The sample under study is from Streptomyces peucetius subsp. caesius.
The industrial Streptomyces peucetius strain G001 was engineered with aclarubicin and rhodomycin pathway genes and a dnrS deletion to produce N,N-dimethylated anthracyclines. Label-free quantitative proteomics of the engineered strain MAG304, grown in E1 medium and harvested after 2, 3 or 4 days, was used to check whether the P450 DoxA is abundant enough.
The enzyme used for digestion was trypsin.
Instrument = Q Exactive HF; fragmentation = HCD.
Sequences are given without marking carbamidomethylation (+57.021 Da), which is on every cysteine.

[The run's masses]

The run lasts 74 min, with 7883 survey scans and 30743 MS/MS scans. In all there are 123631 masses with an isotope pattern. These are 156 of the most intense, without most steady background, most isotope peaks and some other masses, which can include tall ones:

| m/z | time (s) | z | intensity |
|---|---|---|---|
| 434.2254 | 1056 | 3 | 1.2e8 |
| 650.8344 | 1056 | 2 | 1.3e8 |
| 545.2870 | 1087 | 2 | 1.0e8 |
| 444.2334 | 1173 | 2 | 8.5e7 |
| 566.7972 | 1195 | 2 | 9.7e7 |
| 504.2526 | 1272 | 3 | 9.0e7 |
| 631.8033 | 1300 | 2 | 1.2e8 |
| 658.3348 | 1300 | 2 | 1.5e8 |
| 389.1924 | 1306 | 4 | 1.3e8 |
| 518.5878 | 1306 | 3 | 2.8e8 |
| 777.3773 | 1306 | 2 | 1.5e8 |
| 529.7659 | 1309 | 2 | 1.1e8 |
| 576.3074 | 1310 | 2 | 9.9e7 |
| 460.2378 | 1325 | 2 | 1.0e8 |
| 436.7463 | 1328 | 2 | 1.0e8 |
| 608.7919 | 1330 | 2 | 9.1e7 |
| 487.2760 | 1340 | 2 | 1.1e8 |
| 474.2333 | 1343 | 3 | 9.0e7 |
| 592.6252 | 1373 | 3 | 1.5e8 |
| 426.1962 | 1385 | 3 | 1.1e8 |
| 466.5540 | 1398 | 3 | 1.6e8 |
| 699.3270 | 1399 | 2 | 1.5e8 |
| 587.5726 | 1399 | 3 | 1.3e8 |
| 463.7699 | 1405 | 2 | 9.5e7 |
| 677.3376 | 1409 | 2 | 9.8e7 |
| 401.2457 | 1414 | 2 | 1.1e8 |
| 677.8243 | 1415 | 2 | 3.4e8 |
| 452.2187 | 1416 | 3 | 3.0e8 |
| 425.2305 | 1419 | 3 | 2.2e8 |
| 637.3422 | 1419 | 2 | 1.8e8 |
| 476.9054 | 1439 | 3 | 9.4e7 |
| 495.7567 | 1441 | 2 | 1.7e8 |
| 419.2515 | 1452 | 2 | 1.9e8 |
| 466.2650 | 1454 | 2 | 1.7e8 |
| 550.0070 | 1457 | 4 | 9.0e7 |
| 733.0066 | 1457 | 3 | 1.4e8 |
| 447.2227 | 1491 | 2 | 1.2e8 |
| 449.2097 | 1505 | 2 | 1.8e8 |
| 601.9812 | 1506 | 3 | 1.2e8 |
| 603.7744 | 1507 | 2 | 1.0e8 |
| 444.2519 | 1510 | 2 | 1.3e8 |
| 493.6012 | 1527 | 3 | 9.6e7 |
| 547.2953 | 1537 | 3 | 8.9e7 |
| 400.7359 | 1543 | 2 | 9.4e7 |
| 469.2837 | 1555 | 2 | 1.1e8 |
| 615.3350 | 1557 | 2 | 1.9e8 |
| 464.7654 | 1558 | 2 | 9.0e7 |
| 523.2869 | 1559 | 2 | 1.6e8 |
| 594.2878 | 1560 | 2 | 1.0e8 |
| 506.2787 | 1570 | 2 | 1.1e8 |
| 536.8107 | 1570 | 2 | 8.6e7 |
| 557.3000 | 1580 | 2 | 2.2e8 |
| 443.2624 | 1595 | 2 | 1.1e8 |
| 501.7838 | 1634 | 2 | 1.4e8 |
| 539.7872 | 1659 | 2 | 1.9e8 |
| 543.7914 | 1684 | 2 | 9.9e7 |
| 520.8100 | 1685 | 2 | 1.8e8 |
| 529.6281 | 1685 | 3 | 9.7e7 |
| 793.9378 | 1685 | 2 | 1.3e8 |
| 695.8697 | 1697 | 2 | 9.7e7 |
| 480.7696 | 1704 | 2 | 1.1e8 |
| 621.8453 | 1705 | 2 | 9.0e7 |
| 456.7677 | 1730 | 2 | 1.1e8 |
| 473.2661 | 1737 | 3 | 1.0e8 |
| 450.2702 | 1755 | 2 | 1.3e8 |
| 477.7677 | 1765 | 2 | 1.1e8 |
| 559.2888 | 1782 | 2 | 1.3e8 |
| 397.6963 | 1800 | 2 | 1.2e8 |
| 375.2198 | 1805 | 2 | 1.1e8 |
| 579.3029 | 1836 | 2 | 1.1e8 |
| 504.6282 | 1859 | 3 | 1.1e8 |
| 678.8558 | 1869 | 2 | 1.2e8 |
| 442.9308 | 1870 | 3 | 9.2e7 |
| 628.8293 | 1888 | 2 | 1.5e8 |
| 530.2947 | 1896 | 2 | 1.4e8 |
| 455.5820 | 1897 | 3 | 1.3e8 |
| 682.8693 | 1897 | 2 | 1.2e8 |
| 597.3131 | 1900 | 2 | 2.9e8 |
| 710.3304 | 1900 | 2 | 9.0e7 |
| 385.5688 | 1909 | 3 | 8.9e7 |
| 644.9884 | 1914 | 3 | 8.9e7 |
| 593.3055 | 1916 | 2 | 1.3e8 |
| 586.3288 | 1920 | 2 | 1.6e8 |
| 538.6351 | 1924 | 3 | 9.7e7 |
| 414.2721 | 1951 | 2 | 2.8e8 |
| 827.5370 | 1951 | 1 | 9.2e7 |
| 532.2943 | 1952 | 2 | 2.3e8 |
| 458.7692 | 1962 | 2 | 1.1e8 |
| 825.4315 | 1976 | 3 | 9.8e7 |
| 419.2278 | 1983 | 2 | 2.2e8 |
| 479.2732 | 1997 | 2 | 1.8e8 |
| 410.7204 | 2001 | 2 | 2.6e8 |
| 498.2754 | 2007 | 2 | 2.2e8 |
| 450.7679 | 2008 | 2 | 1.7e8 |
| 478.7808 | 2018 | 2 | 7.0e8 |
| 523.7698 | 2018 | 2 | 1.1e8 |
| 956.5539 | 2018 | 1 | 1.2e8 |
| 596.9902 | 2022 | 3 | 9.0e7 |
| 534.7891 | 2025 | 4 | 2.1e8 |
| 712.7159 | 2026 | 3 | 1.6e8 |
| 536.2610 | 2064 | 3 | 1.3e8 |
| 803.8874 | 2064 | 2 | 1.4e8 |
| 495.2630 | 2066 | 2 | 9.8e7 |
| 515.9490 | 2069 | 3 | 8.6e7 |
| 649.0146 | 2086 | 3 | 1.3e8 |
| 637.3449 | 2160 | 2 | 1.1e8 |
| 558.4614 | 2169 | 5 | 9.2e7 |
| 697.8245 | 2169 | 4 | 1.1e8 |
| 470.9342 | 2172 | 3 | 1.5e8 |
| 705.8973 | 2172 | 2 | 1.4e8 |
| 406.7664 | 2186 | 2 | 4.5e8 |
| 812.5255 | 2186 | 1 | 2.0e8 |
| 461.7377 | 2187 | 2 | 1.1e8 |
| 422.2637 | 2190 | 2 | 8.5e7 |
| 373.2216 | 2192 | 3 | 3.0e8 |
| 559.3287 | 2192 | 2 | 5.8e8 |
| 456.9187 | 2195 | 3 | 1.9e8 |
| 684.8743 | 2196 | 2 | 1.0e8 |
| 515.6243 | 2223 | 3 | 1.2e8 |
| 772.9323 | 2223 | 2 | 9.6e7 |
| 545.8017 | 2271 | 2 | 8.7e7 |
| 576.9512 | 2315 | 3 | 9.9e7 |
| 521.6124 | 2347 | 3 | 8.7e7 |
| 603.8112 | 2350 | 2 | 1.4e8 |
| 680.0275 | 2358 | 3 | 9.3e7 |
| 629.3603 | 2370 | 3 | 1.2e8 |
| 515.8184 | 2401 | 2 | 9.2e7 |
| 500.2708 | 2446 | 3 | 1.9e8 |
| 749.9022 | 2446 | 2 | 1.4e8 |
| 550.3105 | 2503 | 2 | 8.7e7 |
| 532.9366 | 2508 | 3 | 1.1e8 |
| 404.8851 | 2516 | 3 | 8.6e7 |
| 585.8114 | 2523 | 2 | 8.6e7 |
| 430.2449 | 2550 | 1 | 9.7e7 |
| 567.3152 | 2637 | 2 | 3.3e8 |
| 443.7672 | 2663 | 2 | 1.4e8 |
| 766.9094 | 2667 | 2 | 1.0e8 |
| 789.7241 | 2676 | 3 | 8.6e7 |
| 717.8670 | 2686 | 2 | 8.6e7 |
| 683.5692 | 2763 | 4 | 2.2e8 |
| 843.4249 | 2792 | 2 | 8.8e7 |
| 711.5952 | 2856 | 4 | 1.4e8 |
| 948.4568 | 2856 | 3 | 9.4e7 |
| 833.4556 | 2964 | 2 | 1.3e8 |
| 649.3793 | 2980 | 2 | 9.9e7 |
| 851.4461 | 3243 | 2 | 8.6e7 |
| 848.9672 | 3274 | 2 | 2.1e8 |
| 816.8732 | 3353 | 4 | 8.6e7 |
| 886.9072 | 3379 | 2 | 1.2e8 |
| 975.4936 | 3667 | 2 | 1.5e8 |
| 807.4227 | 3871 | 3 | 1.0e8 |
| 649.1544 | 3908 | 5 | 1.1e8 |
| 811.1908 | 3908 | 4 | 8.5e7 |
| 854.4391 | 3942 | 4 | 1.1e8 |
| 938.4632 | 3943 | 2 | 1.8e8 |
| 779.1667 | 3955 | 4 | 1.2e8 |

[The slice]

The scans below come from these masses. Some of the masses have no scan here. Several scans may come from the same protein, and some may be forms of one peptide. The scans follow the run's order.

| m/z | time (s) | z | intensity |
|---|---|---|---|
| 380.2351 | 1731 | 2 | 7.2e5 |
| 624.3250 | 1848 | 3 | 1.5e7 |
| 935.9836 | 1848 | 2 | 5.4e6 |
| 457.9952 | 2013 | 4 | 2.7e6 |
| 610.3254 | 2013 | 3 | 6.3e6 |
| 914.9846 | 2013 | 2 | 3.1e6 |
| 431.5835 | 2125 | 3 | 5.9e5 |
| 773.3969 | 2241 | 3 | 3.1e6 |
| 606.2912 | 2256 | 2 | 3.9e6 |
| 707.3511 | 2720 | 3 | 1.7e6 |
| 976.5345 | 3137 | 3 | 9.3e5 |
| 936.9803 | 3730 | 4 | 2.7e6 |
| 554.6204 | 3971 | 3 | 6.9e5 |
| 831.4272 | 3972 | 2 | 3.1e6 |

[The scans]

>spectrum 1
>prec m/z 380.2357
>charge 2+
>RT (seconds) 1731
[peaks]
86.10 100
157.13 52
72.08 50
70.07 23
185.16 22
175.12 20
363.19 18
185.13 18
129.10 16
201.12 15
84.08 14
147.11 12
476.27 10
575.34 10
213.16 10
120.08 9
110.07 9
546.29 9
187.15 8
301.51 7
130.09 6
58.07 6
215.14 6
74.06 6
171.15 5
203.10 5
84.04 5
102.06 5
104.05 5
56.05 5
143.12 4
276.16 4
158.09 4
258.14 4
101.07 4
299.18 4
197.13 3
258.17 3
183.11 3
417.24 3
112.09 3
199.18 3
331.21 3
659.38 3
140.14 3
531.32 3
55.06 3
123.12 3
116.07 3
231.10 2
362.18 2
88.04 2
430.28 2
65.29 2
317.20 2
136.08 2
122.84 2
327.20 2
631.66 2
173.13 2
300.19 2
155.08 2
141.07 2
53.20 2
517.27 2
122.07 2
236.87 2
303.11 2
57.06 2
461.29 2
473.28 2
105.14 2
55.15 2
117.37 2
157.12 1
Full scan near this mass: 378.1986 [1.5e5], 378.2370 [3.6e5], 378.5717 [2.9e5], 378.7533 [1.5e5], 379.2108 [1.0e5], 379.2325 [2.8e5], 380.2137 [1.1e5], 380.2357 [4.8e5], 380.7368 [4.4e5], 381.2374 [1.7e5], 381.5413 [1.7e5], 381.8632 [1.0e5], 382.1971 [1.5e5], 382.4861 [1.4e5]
Rank 1: ALVLSEK - good; alternatively ALVISEK - speculative
The I/L forms fit the peaks equally well.
From: Response regulator transcription factor (OGH68_07820, A0ABY6I3A7)
Identified fragments (first sequence): imm(V) (72.08), imm(E-H2O) (84.04), imm(K-NH3) (84.08), imm(L/I) (86.10), imm(E) (102.06), y1-H2O (129.10), y1-NH3 (130.09), y1 (147.11), a2 (157.13), internal LS-CO (173.13), internal LS-H2O (183.11), b2 (185.13), internal LV-CO (185.16), internal LS (201.12), internal LV (213.16), y2-H2O (258.14), y2 (276.16), internal VLS (300.19), y3 (363.19), y4 (476.27), y5 (575.34)

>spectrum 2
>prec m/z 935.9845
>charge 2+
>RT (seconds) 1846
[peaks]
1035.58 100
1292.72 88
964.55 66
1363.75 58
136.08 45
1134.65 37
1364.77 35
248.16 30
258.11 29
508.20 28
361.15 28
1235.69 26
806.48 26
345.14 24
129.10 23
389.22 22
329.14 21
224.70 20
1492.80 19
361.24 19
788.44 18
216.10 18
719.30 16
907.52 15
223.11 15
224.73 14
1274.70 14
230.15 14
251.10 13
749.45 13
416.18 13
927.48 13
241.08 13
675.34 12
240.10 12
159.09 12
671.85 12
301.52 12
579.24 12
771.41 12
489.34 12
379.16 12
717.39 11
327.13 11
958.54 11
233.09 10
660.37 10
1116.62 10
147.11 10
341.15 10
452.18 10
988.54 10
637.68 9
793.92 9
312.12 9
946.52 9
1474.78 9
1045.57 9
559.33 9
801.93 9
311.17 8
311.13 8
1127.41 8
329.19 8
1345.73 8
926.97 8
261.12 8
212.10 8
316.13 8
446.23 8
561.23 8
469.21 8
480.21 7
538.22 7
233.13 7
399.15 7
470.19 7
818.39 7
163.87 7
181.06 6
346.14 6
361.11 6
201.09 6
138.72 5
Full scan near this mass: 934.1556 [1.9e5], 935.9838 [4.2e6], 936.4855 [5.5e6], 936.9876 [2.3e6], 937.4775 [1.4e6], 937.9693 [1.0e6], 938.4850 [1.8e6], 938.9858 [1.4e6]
Rank 1: YSQEAGTVAGTGPYKITK - firm
Identified fragments: y1-H2O (129.10), imm(Y) (136.08), y1 (147.11), internal EA (201.09), internal SQ (216.10), a2 (223.11), y2-H2O (230.15), b2-H2O (233.09), internal PY-CO (233.13), internal QE-H2O (240.10), y2 (248.16), b2 (251.10), internal QE (258.11), internal PY (261.12), internal QEA-H2O (311.13), internal SQE-H2O (327.13), internal QEA (329.14), internal SQE (345.14), b3-H2O (361.15), y3 (361.24), b3 (379.16), internal PYK (389.22), a4 (480.21), y4 (489.34), b4 (508.20), b5-H2O (561.23), b5 (579.24), b7-H2O (719.30), y6 (749.45), y16-H2O^2+ (801.93), y7 (806.48), y8 (907.52), precursor-H2O^2+ (926.97), y9-H2O (946.52), y9 (964.55), y10 (1035.58), y11 (1134.65), y12 (1235.69), y13-H2O (1274.70), y13 (1292.72), y14-H2O (1345.73), y14 (1363.75), y15-H2O (1474.78), y15 (1492.80)

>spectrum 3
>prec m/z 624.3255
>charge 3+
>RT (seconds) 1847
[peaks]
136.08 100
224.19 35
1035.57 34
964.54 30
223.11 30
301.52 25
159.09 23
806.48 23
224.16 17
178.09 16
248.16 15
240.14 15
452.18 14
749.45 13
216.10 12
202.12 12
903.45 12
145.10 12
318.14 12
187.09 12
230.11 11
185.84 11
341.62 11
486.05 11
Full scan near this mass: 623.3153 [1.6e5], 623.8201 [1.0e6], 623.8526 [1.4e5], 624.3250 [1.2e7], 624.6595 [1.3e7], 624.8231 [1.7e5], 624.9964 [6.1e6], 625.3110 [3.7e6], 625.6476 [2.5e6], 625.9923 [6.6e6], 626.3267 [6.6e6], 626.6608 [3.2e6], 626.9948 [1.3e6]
Same neutral mass as scan 2, in a different charge state and at about the same time. Shared peaks include that scan's y2, y6, y7, y9 and y10.
Rank 1: YSQEAGTVAGTGPYKITK - good
Identified fragments: imm(Y) (136.08), internal SQ (216.10), a2 (223.11), internal AGT (230.11), y2 (248.16), internal GPY (318.14), y6 (749.45), y7 (806.48), y9 (964.54), y10 (1035.57)

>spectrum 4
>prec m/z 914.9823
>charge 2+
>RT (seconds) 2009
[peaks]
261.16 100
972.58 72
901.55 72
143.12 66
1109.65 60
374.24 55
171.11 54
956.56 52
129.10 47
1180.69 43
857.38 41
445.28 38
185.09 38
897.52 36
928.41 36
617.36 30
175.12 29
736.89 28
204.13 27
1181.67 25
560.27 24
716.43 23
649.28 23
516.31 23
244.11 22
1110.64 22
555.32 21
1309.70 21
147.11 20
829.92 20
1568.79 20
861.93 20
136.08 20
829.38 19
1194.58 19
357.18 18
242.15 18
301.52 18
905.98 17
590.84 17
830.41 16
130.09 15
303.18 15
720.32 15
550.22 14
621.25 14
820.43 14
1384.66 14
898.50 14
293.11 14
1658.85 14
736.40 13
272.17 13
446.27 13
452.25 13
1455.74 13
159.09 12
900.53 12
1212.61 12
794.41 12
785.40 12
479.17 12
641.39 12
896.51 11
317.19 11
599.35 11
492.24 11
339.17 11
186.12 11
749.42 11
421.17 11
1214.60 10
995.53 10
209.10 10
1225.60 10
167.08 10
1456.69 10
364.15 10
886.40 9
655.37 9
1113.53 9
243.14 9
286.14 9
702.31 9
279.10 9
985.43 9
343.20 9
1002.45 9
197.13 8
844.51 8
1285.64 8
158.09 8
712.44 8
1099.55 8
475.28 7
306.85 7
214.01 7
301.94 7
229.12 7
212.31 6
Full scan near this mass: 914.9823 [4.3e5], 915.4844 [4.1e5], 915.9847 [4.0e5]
Rank 1: AVADYEAHAGKVTAALGGK - firm
Identified fragments: y1-H2O (129.10), y1-NH3 (130.09), imm(Y) (136.08), a2 (143.12), y1 (147.11), b2 (171.11), y2-H2O (186.12), y2 (204.13), internal AH (209.10), b3 (242.15), y3-H2O (243.14), y3 (261.16), internal DY (279.10), internal VAD (286.14), internal YE (293.11), b4-H2O (339.17), internal VTAA (343.20), b4 (357.18), internal YEA (364.15), y4 (374.24), y5 (445.28), y6 (516.31), y12^2+ (555.32), y13^2+ (590.84), y7-H2O (599.35), y7 (617.36), b6 (649.28), y14^2+ (655.37), b7-H2O (702.31), y8 (716.43), b7 (720.32), y15^2+ (736.89), y16-H2O^2+ (785.40), y16^2+ (794.41), a8 (829.38), y17^2+ (829.92), y9 (844.51), b8 (857.38), y10 (901.55), precursor-H2O^2+ (905.98), b9 (928.41), y11 (972.58), b10 (985.43), y12 (1109.65), b11 (1113.53), y13 (1180.69), b12-H2O (1194.58), b12 (1212.61), y14 (1309.70), b15 (1455.74), b16 (1568.79), y17 (1658.85)

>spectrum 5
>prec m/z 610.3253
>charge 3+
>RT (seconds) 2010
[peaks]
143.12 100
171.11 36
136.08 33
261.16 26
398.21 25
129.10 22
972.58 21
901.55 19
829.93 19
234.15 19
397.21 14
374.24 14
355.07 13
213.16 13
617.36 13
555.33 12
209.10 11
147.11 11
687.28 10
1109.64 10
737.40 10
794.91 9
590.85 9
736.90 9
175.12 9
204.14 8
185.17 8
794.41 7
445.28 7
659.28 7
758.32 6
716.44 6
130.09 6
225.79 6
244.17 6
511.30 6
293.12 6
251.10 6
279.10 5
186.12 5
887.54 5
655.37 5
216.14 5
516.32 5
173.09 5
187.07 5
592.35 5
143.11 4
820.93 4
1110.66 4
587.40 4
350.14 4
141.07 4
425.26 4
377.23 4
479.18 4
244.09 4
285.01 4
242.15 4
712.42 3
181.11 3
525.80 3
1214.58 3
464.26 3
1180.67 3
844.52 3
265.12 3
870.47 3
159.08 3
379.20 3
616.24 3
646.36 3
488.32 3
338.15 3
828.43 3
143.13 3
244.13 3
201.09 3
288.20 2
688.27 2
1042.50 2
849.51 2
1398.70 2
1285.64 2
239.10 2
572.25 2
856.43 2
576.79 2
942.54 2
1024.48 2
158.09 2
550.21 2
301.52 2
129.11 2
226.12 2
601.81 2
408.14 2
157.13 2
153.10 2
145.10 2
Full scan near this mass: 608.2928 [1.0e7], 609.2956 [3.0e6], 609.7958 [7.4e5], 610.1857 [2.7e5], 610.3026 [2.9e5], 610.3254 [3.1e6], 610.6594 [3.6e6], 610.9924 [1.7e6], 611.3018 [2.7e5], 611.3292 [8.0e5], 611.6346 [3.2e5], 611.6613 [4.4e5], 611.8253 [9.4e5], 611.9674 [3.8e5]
The same neutral mass as scan 4, at another charge and at about the same time. Shared peaks include scan 4's y12, y12^2+, y13, y13^2+, y14^2+, y15^2+, y16^2+ and y17^2+.
Rank 1: AVADYEAHAGKVTAALGGK - firm
Identified fragments: y1-H2O (129.10), y1-NH3 (130.09), imm(Y) (136.08), a2 (143.12), internal TA-CO (145.10), y1 (147.11), b2-H2O (153.10), internal AD-CO (159.08), b2 (171.11), internal TA (173.09), internal AH-CO (181.11), y2-H2O (186.12), internal AD (187.07), internal EA (201.09), y2 (204.14), internal AH (209.10), b3 (242.15), y3-NH3 (244.13), internal DY-CO (251.10), y3 (261.16), internal YE-CO (265.12), internal DY (279.10), internal YE (293.12), internal EAH (338.15), internal ADY (350.14), y4 (374.24), internal DYE (408.14), y5 (445.28), internal ADYE (479.18), y6 (516.32), y12^2+ (555.33), y13^2+ (590.85), y7 (617.36), y14-H2O^2+ (646.36), y14^2+ (655.37), y8 (716.44), y15^2+ (736.90), y15^2+ M+1 (737.40), y16^2+ (794.41), y16^2+ M+1 (794.91), y17-H2O^2+ (820.93), y17^2+ (829.93), y9 (844.52), y18-H2O^2+ (870.47), y10 (901.55), y11 (972.58), y12 (1109.64), y13 (1180.67)

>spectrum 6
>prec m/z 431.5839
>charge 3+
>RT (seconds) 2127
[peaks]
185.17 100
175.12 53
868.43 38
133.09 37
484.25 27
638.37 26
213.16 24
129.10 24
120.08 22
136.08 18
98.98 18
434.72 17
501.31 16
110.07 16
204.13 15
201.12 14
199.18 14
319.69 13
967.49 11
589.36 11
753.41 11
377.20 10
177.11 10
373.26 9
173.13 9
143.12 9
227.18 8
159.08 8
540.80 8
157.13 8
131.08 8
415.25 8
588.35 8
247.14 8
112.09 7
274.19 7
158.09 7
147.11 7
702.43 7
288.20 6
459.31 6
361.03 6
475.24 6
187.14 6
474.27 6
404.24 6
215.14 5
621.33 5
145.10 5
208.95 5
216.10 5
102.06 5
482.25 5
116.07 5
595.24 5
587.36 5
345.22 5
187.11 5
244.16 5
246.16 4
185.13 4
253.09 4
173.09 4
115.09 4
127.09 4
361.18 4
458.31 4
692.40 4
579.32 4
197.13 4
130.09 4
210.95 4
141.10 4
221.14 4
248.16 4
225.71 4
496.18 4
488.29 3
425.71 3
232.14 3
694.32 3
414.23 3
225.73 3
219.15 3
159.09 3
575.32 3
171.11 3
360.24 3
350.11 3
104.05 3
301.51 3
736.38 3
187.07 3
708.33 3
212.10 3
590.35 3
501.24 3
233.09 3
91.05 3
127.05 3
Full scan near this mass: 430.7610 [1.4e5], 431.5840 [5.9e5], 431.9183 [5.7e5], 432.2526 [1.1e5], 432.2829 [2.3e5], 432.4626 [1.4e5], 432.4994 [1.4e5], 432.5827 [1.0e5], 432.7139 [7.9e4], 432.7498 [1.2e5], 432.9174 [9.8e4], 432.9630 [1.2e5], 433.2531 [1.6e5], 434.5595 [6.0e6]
Rank 1: VLLVDDHQVVR - firm
From: Response regulator transcription factor (OGH68_07820, A0ABY6I3A7)
Identified fragments: imm(H) (110.07), imm(R-NH3) (112.09), y1-NH3 (158.09), y1 (175.12), a2 (185.17), internal LL-CO (199.18), b2 (213.16), internal LL (227.18), internal DH (253.09), y2 (274.19), y5^2+ (319.69), y3 (373.26), y6^2+ (377.20), y7-H2O^2+ (425.71), y7^2+ (434.72), y8-H2O^2+ (475.24), y8^2+ (484.25), internal DDHQ (496.18), y4 (501.31), y9^2+ (540.80), y5 (638.37), y6-NH3 (736.38), y6 (753.41), y7 (868.43), y8 (967.49)

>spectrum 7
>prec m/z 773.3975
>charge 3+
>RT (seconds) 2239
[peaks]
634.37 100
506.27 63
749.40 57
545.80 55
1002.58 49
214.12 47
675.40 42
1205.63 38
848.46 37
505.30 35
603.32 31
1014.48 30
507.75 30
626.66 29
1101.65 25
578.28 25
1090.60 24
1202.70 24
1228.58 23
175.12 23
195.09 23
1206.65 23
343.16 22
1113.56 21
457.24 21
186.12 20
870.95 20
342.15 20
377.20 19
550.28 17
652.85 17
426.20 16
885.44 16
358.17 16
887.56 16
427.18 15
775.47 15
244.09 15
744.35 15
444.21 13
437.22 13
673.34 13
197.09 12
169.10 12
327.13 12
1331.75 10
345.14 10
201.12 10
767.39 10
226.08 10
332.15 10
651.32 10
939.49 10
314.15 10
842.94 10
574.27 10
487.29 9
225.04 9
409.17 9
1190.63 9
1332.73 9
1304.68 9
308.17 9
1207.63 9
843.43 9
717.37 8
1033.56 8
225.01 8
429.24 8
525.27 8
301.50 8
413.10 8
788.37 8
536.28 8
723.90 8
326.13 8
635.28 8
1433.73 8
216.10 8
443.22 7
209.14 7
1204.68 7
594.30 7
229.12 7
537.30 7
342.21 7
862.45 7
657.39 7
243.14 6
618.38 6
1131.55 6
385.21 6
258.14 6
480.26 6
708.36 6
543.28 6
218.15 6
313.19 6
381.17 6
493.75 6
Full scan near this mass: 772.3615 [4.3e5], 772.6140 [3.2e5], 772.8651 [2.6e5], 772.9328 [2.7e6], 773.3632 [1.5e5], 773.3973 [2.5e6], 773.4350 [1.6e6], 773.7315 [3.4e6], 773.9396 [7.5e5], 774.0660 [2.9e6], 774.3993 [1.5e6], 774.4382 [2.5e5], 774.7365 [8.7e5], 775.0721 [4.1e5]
Rank 1: not identified
Part of the spectrum fits: VNETVDIVGIKTEK, 2+, precursor 772.93. Ions: b2 (214.12), b3 (343.16), y3 (377.20), b4 (444.21), y4 (505.30), b5 (543.28), y5 (618.38), y6 (675.40), y8 (887.56), y9 (1002.58), y10 (1101.65), y11 (1202.70), y12 (1331.75)

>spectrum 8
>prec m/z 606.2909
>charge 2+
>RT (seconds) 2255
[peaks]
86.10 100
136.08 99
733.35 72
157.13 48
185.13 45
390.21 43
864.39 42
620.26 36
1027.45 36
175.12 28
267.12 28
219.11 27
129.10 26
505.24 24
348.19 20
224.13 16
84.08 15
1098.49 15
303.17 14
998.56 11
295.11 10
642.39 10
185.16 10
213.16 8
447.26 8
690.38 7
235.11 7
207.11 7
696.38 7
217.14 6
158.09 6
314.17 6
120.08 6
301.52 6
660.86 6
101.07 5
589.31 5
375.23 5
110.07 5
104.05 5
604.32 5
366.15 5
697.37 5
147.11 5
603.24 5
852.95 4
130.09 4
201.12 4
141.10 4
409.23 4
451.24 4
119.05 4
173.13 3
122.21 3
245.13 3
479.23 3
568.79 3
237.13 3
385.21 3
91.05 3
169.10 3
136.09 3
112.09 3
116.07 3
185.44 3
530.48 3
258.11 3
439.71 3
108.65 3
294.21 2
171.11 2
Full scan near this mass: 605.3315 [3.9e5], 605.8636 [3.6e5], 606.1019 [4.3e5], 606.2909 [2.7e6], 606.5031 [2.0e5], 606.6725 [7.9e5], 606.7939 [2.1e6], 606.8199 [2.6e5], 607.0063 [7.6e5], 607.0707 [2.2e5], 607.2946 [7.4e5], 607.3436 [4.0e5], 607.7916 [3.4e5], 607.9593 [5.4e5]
Rank 1: IAYMLDDSGAR - firm
Identified fragments: imm(L/I) (86.10), imm(M) (104.05), imm(R-NH3) (112.09), imm(Y) (136.08), a2 (157.13), y1-NH3 (158.09), y1 (175.12), b2 (185.13), internal AY-CO (207.11), internal ML-CO (217.14), internal AY (235.11), internal ML (245.13), internal YM-CO (267.12), internal YM (295.11), b3 (348.19), internal AYM (366.15), y4 (390.21), a4 (451.24), b4 (479.23), y5 (505.24), y6-NH3 (603.24), y6 (620.26), y7 (733.35), y8 (864.39), y9 (1027.45), y10 (1098.49)

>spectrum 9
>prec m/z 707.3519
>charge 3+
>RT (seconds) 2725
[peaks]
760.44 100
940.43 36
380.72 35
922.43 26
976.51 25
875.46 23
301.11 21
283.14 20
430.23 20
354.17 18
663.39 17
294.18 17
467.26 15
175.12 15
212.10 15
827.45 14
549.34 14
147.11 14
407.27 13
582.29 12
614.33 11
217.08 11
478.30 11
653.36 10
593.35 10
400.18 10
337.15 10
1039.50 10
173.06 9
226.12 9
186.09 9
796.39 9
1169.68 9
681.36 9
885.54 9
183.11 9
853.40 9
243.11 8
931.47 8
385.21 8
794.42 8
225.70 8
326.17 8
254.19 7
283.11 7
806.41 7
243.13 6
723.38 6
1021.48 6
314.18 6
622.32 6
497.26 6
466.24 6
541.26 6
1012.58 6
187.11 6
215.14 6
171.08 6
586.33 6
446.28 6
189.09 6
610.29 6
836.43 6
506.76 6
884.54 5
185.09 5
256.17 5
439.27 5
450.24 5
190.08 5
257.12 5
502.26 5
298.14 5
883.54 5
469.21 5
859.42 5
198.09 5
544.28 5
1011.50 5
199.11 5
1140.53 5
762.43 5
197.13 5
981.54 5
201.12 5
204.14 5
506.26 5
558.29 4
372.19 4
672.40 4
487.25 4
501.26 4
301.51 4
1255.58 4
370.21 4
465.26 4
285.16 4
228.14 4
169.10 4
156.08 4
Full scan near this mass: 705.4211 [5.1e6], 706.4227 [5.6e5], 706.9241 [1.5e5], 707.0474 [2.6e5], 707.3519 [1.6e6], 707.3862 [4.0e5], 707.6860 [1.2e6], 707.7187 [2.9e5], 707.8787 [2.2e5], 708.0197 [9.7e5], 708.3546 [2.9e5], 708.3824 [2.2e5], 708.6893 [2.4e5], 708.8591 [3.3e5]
Rank 1: not identified

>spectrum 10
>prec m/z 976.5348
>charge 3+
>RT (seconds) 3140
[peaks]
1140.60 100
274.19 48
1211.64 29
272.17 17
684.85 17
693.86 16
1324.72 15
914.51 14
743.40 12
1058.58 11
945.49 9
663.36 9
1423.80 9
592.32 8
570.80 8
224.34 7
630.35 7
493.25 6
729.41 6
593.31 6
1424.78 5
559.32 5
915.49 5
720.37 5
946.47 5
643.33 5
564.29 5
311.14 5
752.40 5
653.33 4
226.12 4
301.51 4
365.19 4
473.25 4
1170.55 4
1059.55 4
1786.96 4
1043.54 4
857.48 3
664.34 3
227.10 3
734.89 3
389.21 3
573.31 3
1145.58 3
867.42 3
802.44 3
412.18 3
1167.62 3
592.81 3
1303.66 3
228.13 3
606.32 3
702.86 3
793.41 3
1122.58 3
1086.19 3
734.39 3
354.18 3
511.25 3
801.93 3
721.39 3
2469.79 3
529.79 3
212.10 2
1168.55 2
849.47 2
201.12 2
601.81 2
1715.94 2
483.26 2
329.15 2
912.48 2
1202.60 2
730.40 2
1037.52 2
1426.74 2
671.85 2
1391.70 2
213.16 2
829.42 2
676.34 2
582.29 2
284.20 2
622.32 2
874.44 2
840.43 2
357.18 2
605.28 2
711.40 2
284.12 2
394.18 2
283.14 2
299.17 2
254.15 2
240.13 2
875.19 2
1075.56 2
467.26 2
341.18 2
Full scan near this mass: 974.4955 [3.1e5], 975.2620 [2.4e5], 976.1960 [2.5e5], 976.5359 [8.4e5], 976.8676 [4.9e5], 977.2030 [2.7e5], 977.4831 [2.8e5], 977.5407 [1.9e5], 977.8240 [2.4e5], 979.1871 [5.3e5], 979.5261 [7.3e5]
Rank 1: VGHAQVAGPGALSGTTVVLAPEGGAVAAVDVR as its M+1 isotope - firm
Identified fragments: internal LS (201.12), internal GPG (212.10), internal VL (213.16), internal AGP (226.12), internal PE (227.10), internal QV (228.13), y2 (274.19), internal AGPG (283.14), internal PEG (284.12), internal VLA (284.20), internal AQV (299.17), internal AAVD (357.18), b4 (365.19), y3 (389.21), internal PEGGA (412.18), b11^2+ (473.25), b5 (493.25), internal PEGGAV (511.25), b12^2+ (529.79), y5 (559.32), y12^2+ (570.80), b13^2+ (573.31), b6 (592.32), b14-H2O^2+ (592.81), b14-NH3^2+ (593.31), b14^2+ (601.81), y13^2+ (606.32), y6 (630.35), b15-H2O^2+ (643.33), b7 (663.36), b16-H2O^2+ (693.86), b16^2+ (702.86), y7-H2O (711.40), b8 (720.37), y7 (729.41), b17-H2O^2+ (743.40), b17^2+ (752.40), b18-NH3^2+ (793.41), b18^2+ (801.93), b18^2+ M+1 (802.44), b19-H2O^2+ (849.47), y9 (857.48), b10 (874.44), y10 (914.51), b11 (945.49), y11 (1043.54), b12 (1058.58), y12-H2O (1122.58), y12 (1140.60), y13 (1211.64), b15 (1303.66), y14 (1324.72), y15 (1423.80), b19 (1715.94), b20 (1786.96)

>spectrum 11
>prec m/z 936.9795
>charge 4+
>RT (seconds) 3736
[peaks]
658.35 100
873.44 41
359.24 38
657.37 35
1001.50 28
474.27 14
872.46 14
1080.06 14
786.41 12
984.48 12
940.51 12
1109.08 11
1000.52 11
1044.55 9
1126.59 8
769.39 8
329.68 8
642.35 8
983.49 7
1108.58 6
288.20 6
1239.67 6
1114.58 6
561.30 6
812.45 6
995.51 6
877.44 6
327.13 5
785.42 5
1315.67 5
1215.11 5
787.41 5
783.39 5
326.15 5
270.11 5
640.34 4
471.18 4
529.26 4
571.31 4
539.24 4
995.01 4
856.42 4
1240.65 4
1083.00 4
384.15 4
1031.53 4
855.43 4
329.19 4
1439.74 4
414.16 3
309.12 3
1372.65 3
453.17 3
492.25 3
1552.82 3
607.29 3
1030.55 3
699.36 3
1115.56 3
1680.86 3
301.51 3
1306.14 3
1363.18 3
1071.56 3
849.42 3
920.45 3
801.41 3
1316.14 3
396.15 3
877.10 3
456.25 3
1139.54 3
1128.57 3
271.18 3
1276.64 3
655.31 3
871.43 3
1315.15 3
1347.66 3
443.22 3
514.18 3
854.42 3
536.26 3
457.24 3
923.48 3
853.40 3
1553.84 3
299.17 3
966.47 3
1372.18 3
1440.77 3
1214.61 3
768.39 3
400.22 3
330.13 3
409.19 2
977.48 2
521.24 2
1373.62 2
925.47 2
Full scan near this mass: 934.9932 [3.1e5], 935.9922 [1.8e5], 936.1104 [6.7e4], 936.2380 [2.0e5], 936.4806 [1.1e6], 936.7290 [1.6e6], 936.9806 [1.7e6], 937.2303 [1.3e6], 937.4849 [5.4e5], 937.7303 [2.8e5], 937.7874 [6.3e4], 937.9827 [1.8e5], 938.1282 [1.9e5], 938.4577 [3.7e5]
Rank 1: AKAEELGLQWIAEIGAHGNVAGPDNSLQSQPSN(deam)AIR as its M+2 isotope - good
Identified fragments: internal GPD (270.11), b3 (271.18), y2 (288.20), internal GLQ (299.17), internal PDN (327.13), y6^2+ (329.68), internal AEE (330.13), y3 (359.24), internal GPDN (384.15), b4 (400.22), internal PDNS (414.16), y4-H2O (456.25), y4-NH3 (457.24), y4 (474.27), y9-H2O^2+ (492.25), b5 (529.26), y5 (561.30), y6-H2O (640.34), b6 (642.35), y6 (658.35), b7 (699.36), y7-H2O (768.39), y7-NH3 (769.39), y7 (786.41), b8 (812.45), y8-H2O (855.43), y8-NH3 (856.42), y8 (873.44), b26^3+ (877.10), b26^3+ M+1 (877.44), b9-NH3 (923.48), b9 (940.51), y9-H2O (983.49), y9-NH3 (984.48), b19^2+ (995.01), b19^2+ M+1 (995.51), y9 (1001.50), b20^2+ (1044.55), b21-NH3^2+ (1071.56), b21^2+ (1080.06), b22^2+ (1108.58), y10 (1114.58), b10 (1126.59), b24^2+ (1214.61), b24^2+ M+1 (1215.11), b11 (1239.67), b26-H2O^2+ (1306.14), b26^2+ (1315.15), y12 (1315.67), b27-NH3^2+ (1363.18), b13 (1439.74), b14 (1552.82)

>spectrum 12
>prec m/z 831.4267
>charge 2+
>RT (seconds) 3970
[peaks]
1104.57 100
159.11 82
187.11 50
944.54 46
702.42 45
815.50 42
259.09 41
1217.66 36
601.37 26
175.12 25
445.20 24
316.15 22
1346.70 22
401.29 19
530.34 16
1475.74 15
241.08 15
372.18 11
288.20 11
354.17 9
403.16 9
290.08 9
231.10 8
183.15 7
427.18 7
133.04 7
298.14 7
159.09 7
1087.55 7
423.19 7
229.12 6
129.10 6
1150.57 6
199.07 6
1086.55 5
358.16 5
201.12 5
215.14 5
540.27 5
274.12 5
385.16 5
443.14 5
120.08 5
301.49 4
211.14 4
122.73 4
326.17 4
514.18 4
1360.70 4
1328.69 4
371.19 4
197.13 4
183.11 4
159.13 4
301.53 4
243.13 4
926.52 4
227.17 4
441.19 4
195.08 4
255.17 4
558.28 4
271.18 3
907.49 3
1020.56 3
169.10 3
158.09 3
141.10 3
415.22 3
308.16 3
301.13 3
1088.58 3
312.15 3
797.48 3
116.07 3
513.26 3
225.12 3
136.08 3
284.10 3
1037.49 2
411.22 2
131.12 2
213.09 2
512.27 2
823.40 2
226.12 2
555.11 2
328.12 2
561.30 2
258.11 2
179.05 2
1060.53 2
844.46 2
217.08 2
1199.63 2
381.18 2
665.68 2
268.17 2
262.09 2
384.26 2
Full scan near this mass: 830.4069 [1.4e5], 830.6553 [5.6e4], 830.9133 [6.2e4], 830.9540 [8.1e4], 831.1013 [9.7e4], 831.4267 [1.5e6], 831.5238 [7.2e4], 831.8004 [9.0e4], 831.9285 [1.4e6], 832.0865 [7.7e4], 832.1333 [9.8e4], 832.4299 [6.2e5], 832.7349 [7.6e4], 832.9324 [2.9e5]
Rank 1: SVEELCELTAELLR - firm
Identified fragments: imm(C(cam)) (133.04), y1-NH3 (158.09), a2 (159.11), b2-H2O (169.10), y1 (175.12), b2 (187.11), internal LT-H2O (197.13), internal VE-CO (201.12), internal LT (215.14), internal EL-H2O (225.12), internal LL (227.17), internal VE (229.12), internal EE-CO (231.10), internal EE-H2O (241.08), internal EL (243.13), internal EE (259.09), internal CE-CO (262.09), y2-NH3 (271.18), internal LC (274.12), y2 (288.20), internal CE (290.08), b3-H2O (298.14), b3 (316.15), internal EEL-H2O (354.17), internal VEE (358.16), internal EEL (372.18), y3-NH3 (384.26), internal ELC-H2O (385.16), y3 (401.29), internal ELC (403.16), internal ELTA (415.22), b4-H2O (427.18), b4 (445.20), b5-H2O (540.27), b5 (558.28), y5 (601.37), y6 (702.42), y7-H2O (797.48), y7 (815.50), y8 (944.54), y9-H2O (1086.55), y9-NH3 (1087.55), y9 (1104.57), y10 (1217.66), y11-H2O (1328.69), y11 (1346.70), y12 (1475.74)

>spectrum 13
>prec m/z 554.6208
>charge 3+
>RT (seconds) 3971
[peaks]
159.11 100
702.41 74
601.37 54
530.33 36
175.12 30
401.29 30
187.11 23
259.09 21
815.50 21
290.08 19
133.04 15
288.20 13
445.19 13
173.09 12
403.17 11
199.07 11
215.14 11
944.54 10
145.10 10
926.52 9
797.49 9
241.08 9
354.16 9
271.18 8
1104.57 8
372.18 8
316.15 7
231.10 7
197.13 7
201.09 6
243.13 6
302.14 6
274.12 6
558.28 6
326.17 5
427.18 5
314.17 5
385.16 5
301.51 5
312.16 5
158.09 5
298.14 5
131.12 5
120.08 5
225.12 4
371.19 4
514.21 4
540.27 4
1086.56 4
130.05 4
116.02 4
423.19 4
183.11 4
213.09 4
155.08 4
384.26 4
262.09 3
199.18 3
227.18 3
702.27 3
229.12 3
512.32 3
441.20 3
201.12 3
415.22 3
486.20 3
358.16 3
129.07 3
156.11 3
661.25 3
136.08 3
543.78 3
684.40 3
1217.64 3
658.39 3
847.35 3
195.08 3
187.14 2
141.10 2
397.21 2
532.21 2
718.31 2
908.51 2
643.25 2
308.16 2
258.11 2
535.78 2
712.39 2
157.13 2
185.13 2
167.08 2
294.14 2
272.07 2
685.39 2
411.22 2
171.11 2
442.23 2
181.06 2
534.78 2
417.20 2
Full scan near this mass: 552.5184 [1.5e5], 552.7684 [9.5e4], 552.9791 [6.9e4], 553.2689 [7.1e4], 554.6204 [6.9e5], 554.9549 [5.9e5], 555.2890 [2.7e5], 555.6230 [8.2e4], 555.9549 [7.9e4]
The same neutral mass as scan 12, in a different charge state and at about the same time. The peaks in common include scan 12's y1, y2, y3, y5, y6, y7, y8 and y9.
Rank 1: SVEELCELTAELLR - firm
Identified fragments: imm(C(cam)) (133.04), internal TA-CO (145.10), internal TA-H2O (155.08), y1-NH3 (158.09), a2 (159.11), internal TA (173.09), y1 (175.12), b2 (187.11), internal LT-CO (187.14), internal LT-H2O (197.13), internal LL-CO (199.18), internal AE (201.09), internal VE-CO (201.12), internal LT (215.14), internal EL-H2O (225.12), internal LL (227.18), internal VE (229.12), internal EE-CO (231.10), internal EE-H2O (241.08), internal EL (243.13), internal EE (259.09), internal CE-CO (262.09), y2-NH3 (271.18), internal CE-H2O (272.07), internal LC (274.12), y2 (288.20), internal CE (290.08), b3-H2O (298.14), internal TAE (302.14), internal AEL (314.17), b3 (316.15), internal EEL-H2O (354.16), internal VEE (358.16), internal EEL (372.18), y3-NH3 (384.26), internal ELC-H2O (385.16), y3 (401.29), internal ELC (403.17), internal ELTA (415.22), a4 (417.20), b4-H2O (427.18), b4 (445.19), y4-H2O (512.32), y4 (530.33), internal EELC (532.21), b5-H2O (540.27), y9-H2O^2+ (543.78), b5 (558.28), y5 (601.37), y6-H2O (684.40), y6-NH3 (685.39), y6 (702.41), b6 (718.31), y7-H2O (797.49), y7 (815.50), b7 (847.35), y8-H2O (926.52), y8 (944.54), y9-H2O (1086.56), y9 (1104.57)

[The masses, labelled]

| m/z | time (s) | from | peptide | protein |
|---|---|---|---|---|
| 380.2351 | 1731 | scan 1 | ALVLSEK | Response regulator transcription factor (A0ABY6I3A7) |
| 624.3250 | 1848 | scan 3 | YSQEAGTVAGTGPYKITK | - |
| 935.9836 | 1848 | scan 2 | YSQEAGTVAGTGPYKITK | - |
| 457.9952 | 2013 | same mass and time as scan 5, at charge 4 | AVADYEAHAGKVTAALGGK | - |
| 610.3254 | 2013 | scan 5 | AVADYEAHAGKVTAALGGK | - |
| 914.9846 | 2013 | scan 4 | AVADYEAHAGKVTAALGGK | - |
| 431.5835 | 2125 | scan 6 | VLLVDDHQVVR | Response regulator transcription factor (A0ABY6I3A7) |
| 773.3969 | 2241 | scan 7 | unassigned | - |
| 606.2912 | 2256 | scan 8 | IAYMLDDSGAR | - |
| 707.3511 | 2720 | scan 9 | unassigned | - |
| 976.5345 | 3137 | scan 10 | VGHAQVAGPGALSGTTVVLAPEGGAVAAVDVR as its M+1 isotope | - |
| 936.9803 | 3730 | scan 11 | AKAEELGLQWIAEIGAHGNVAGPDNSLQSQPSN(deam)AIR as its M+2 isotope | - |
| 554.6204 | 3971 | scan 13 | SVEELCELTAELLR | - |
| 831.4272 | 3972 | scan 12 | SVEELCELTAELLR | - |

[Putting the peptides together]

- Scans 1 and 6: 2 peptides of Response regulator transcription factor (OGH68_07820, A0ABY6I3A7). These scans cover residues 8-18 and 176-182 of its 214 residues.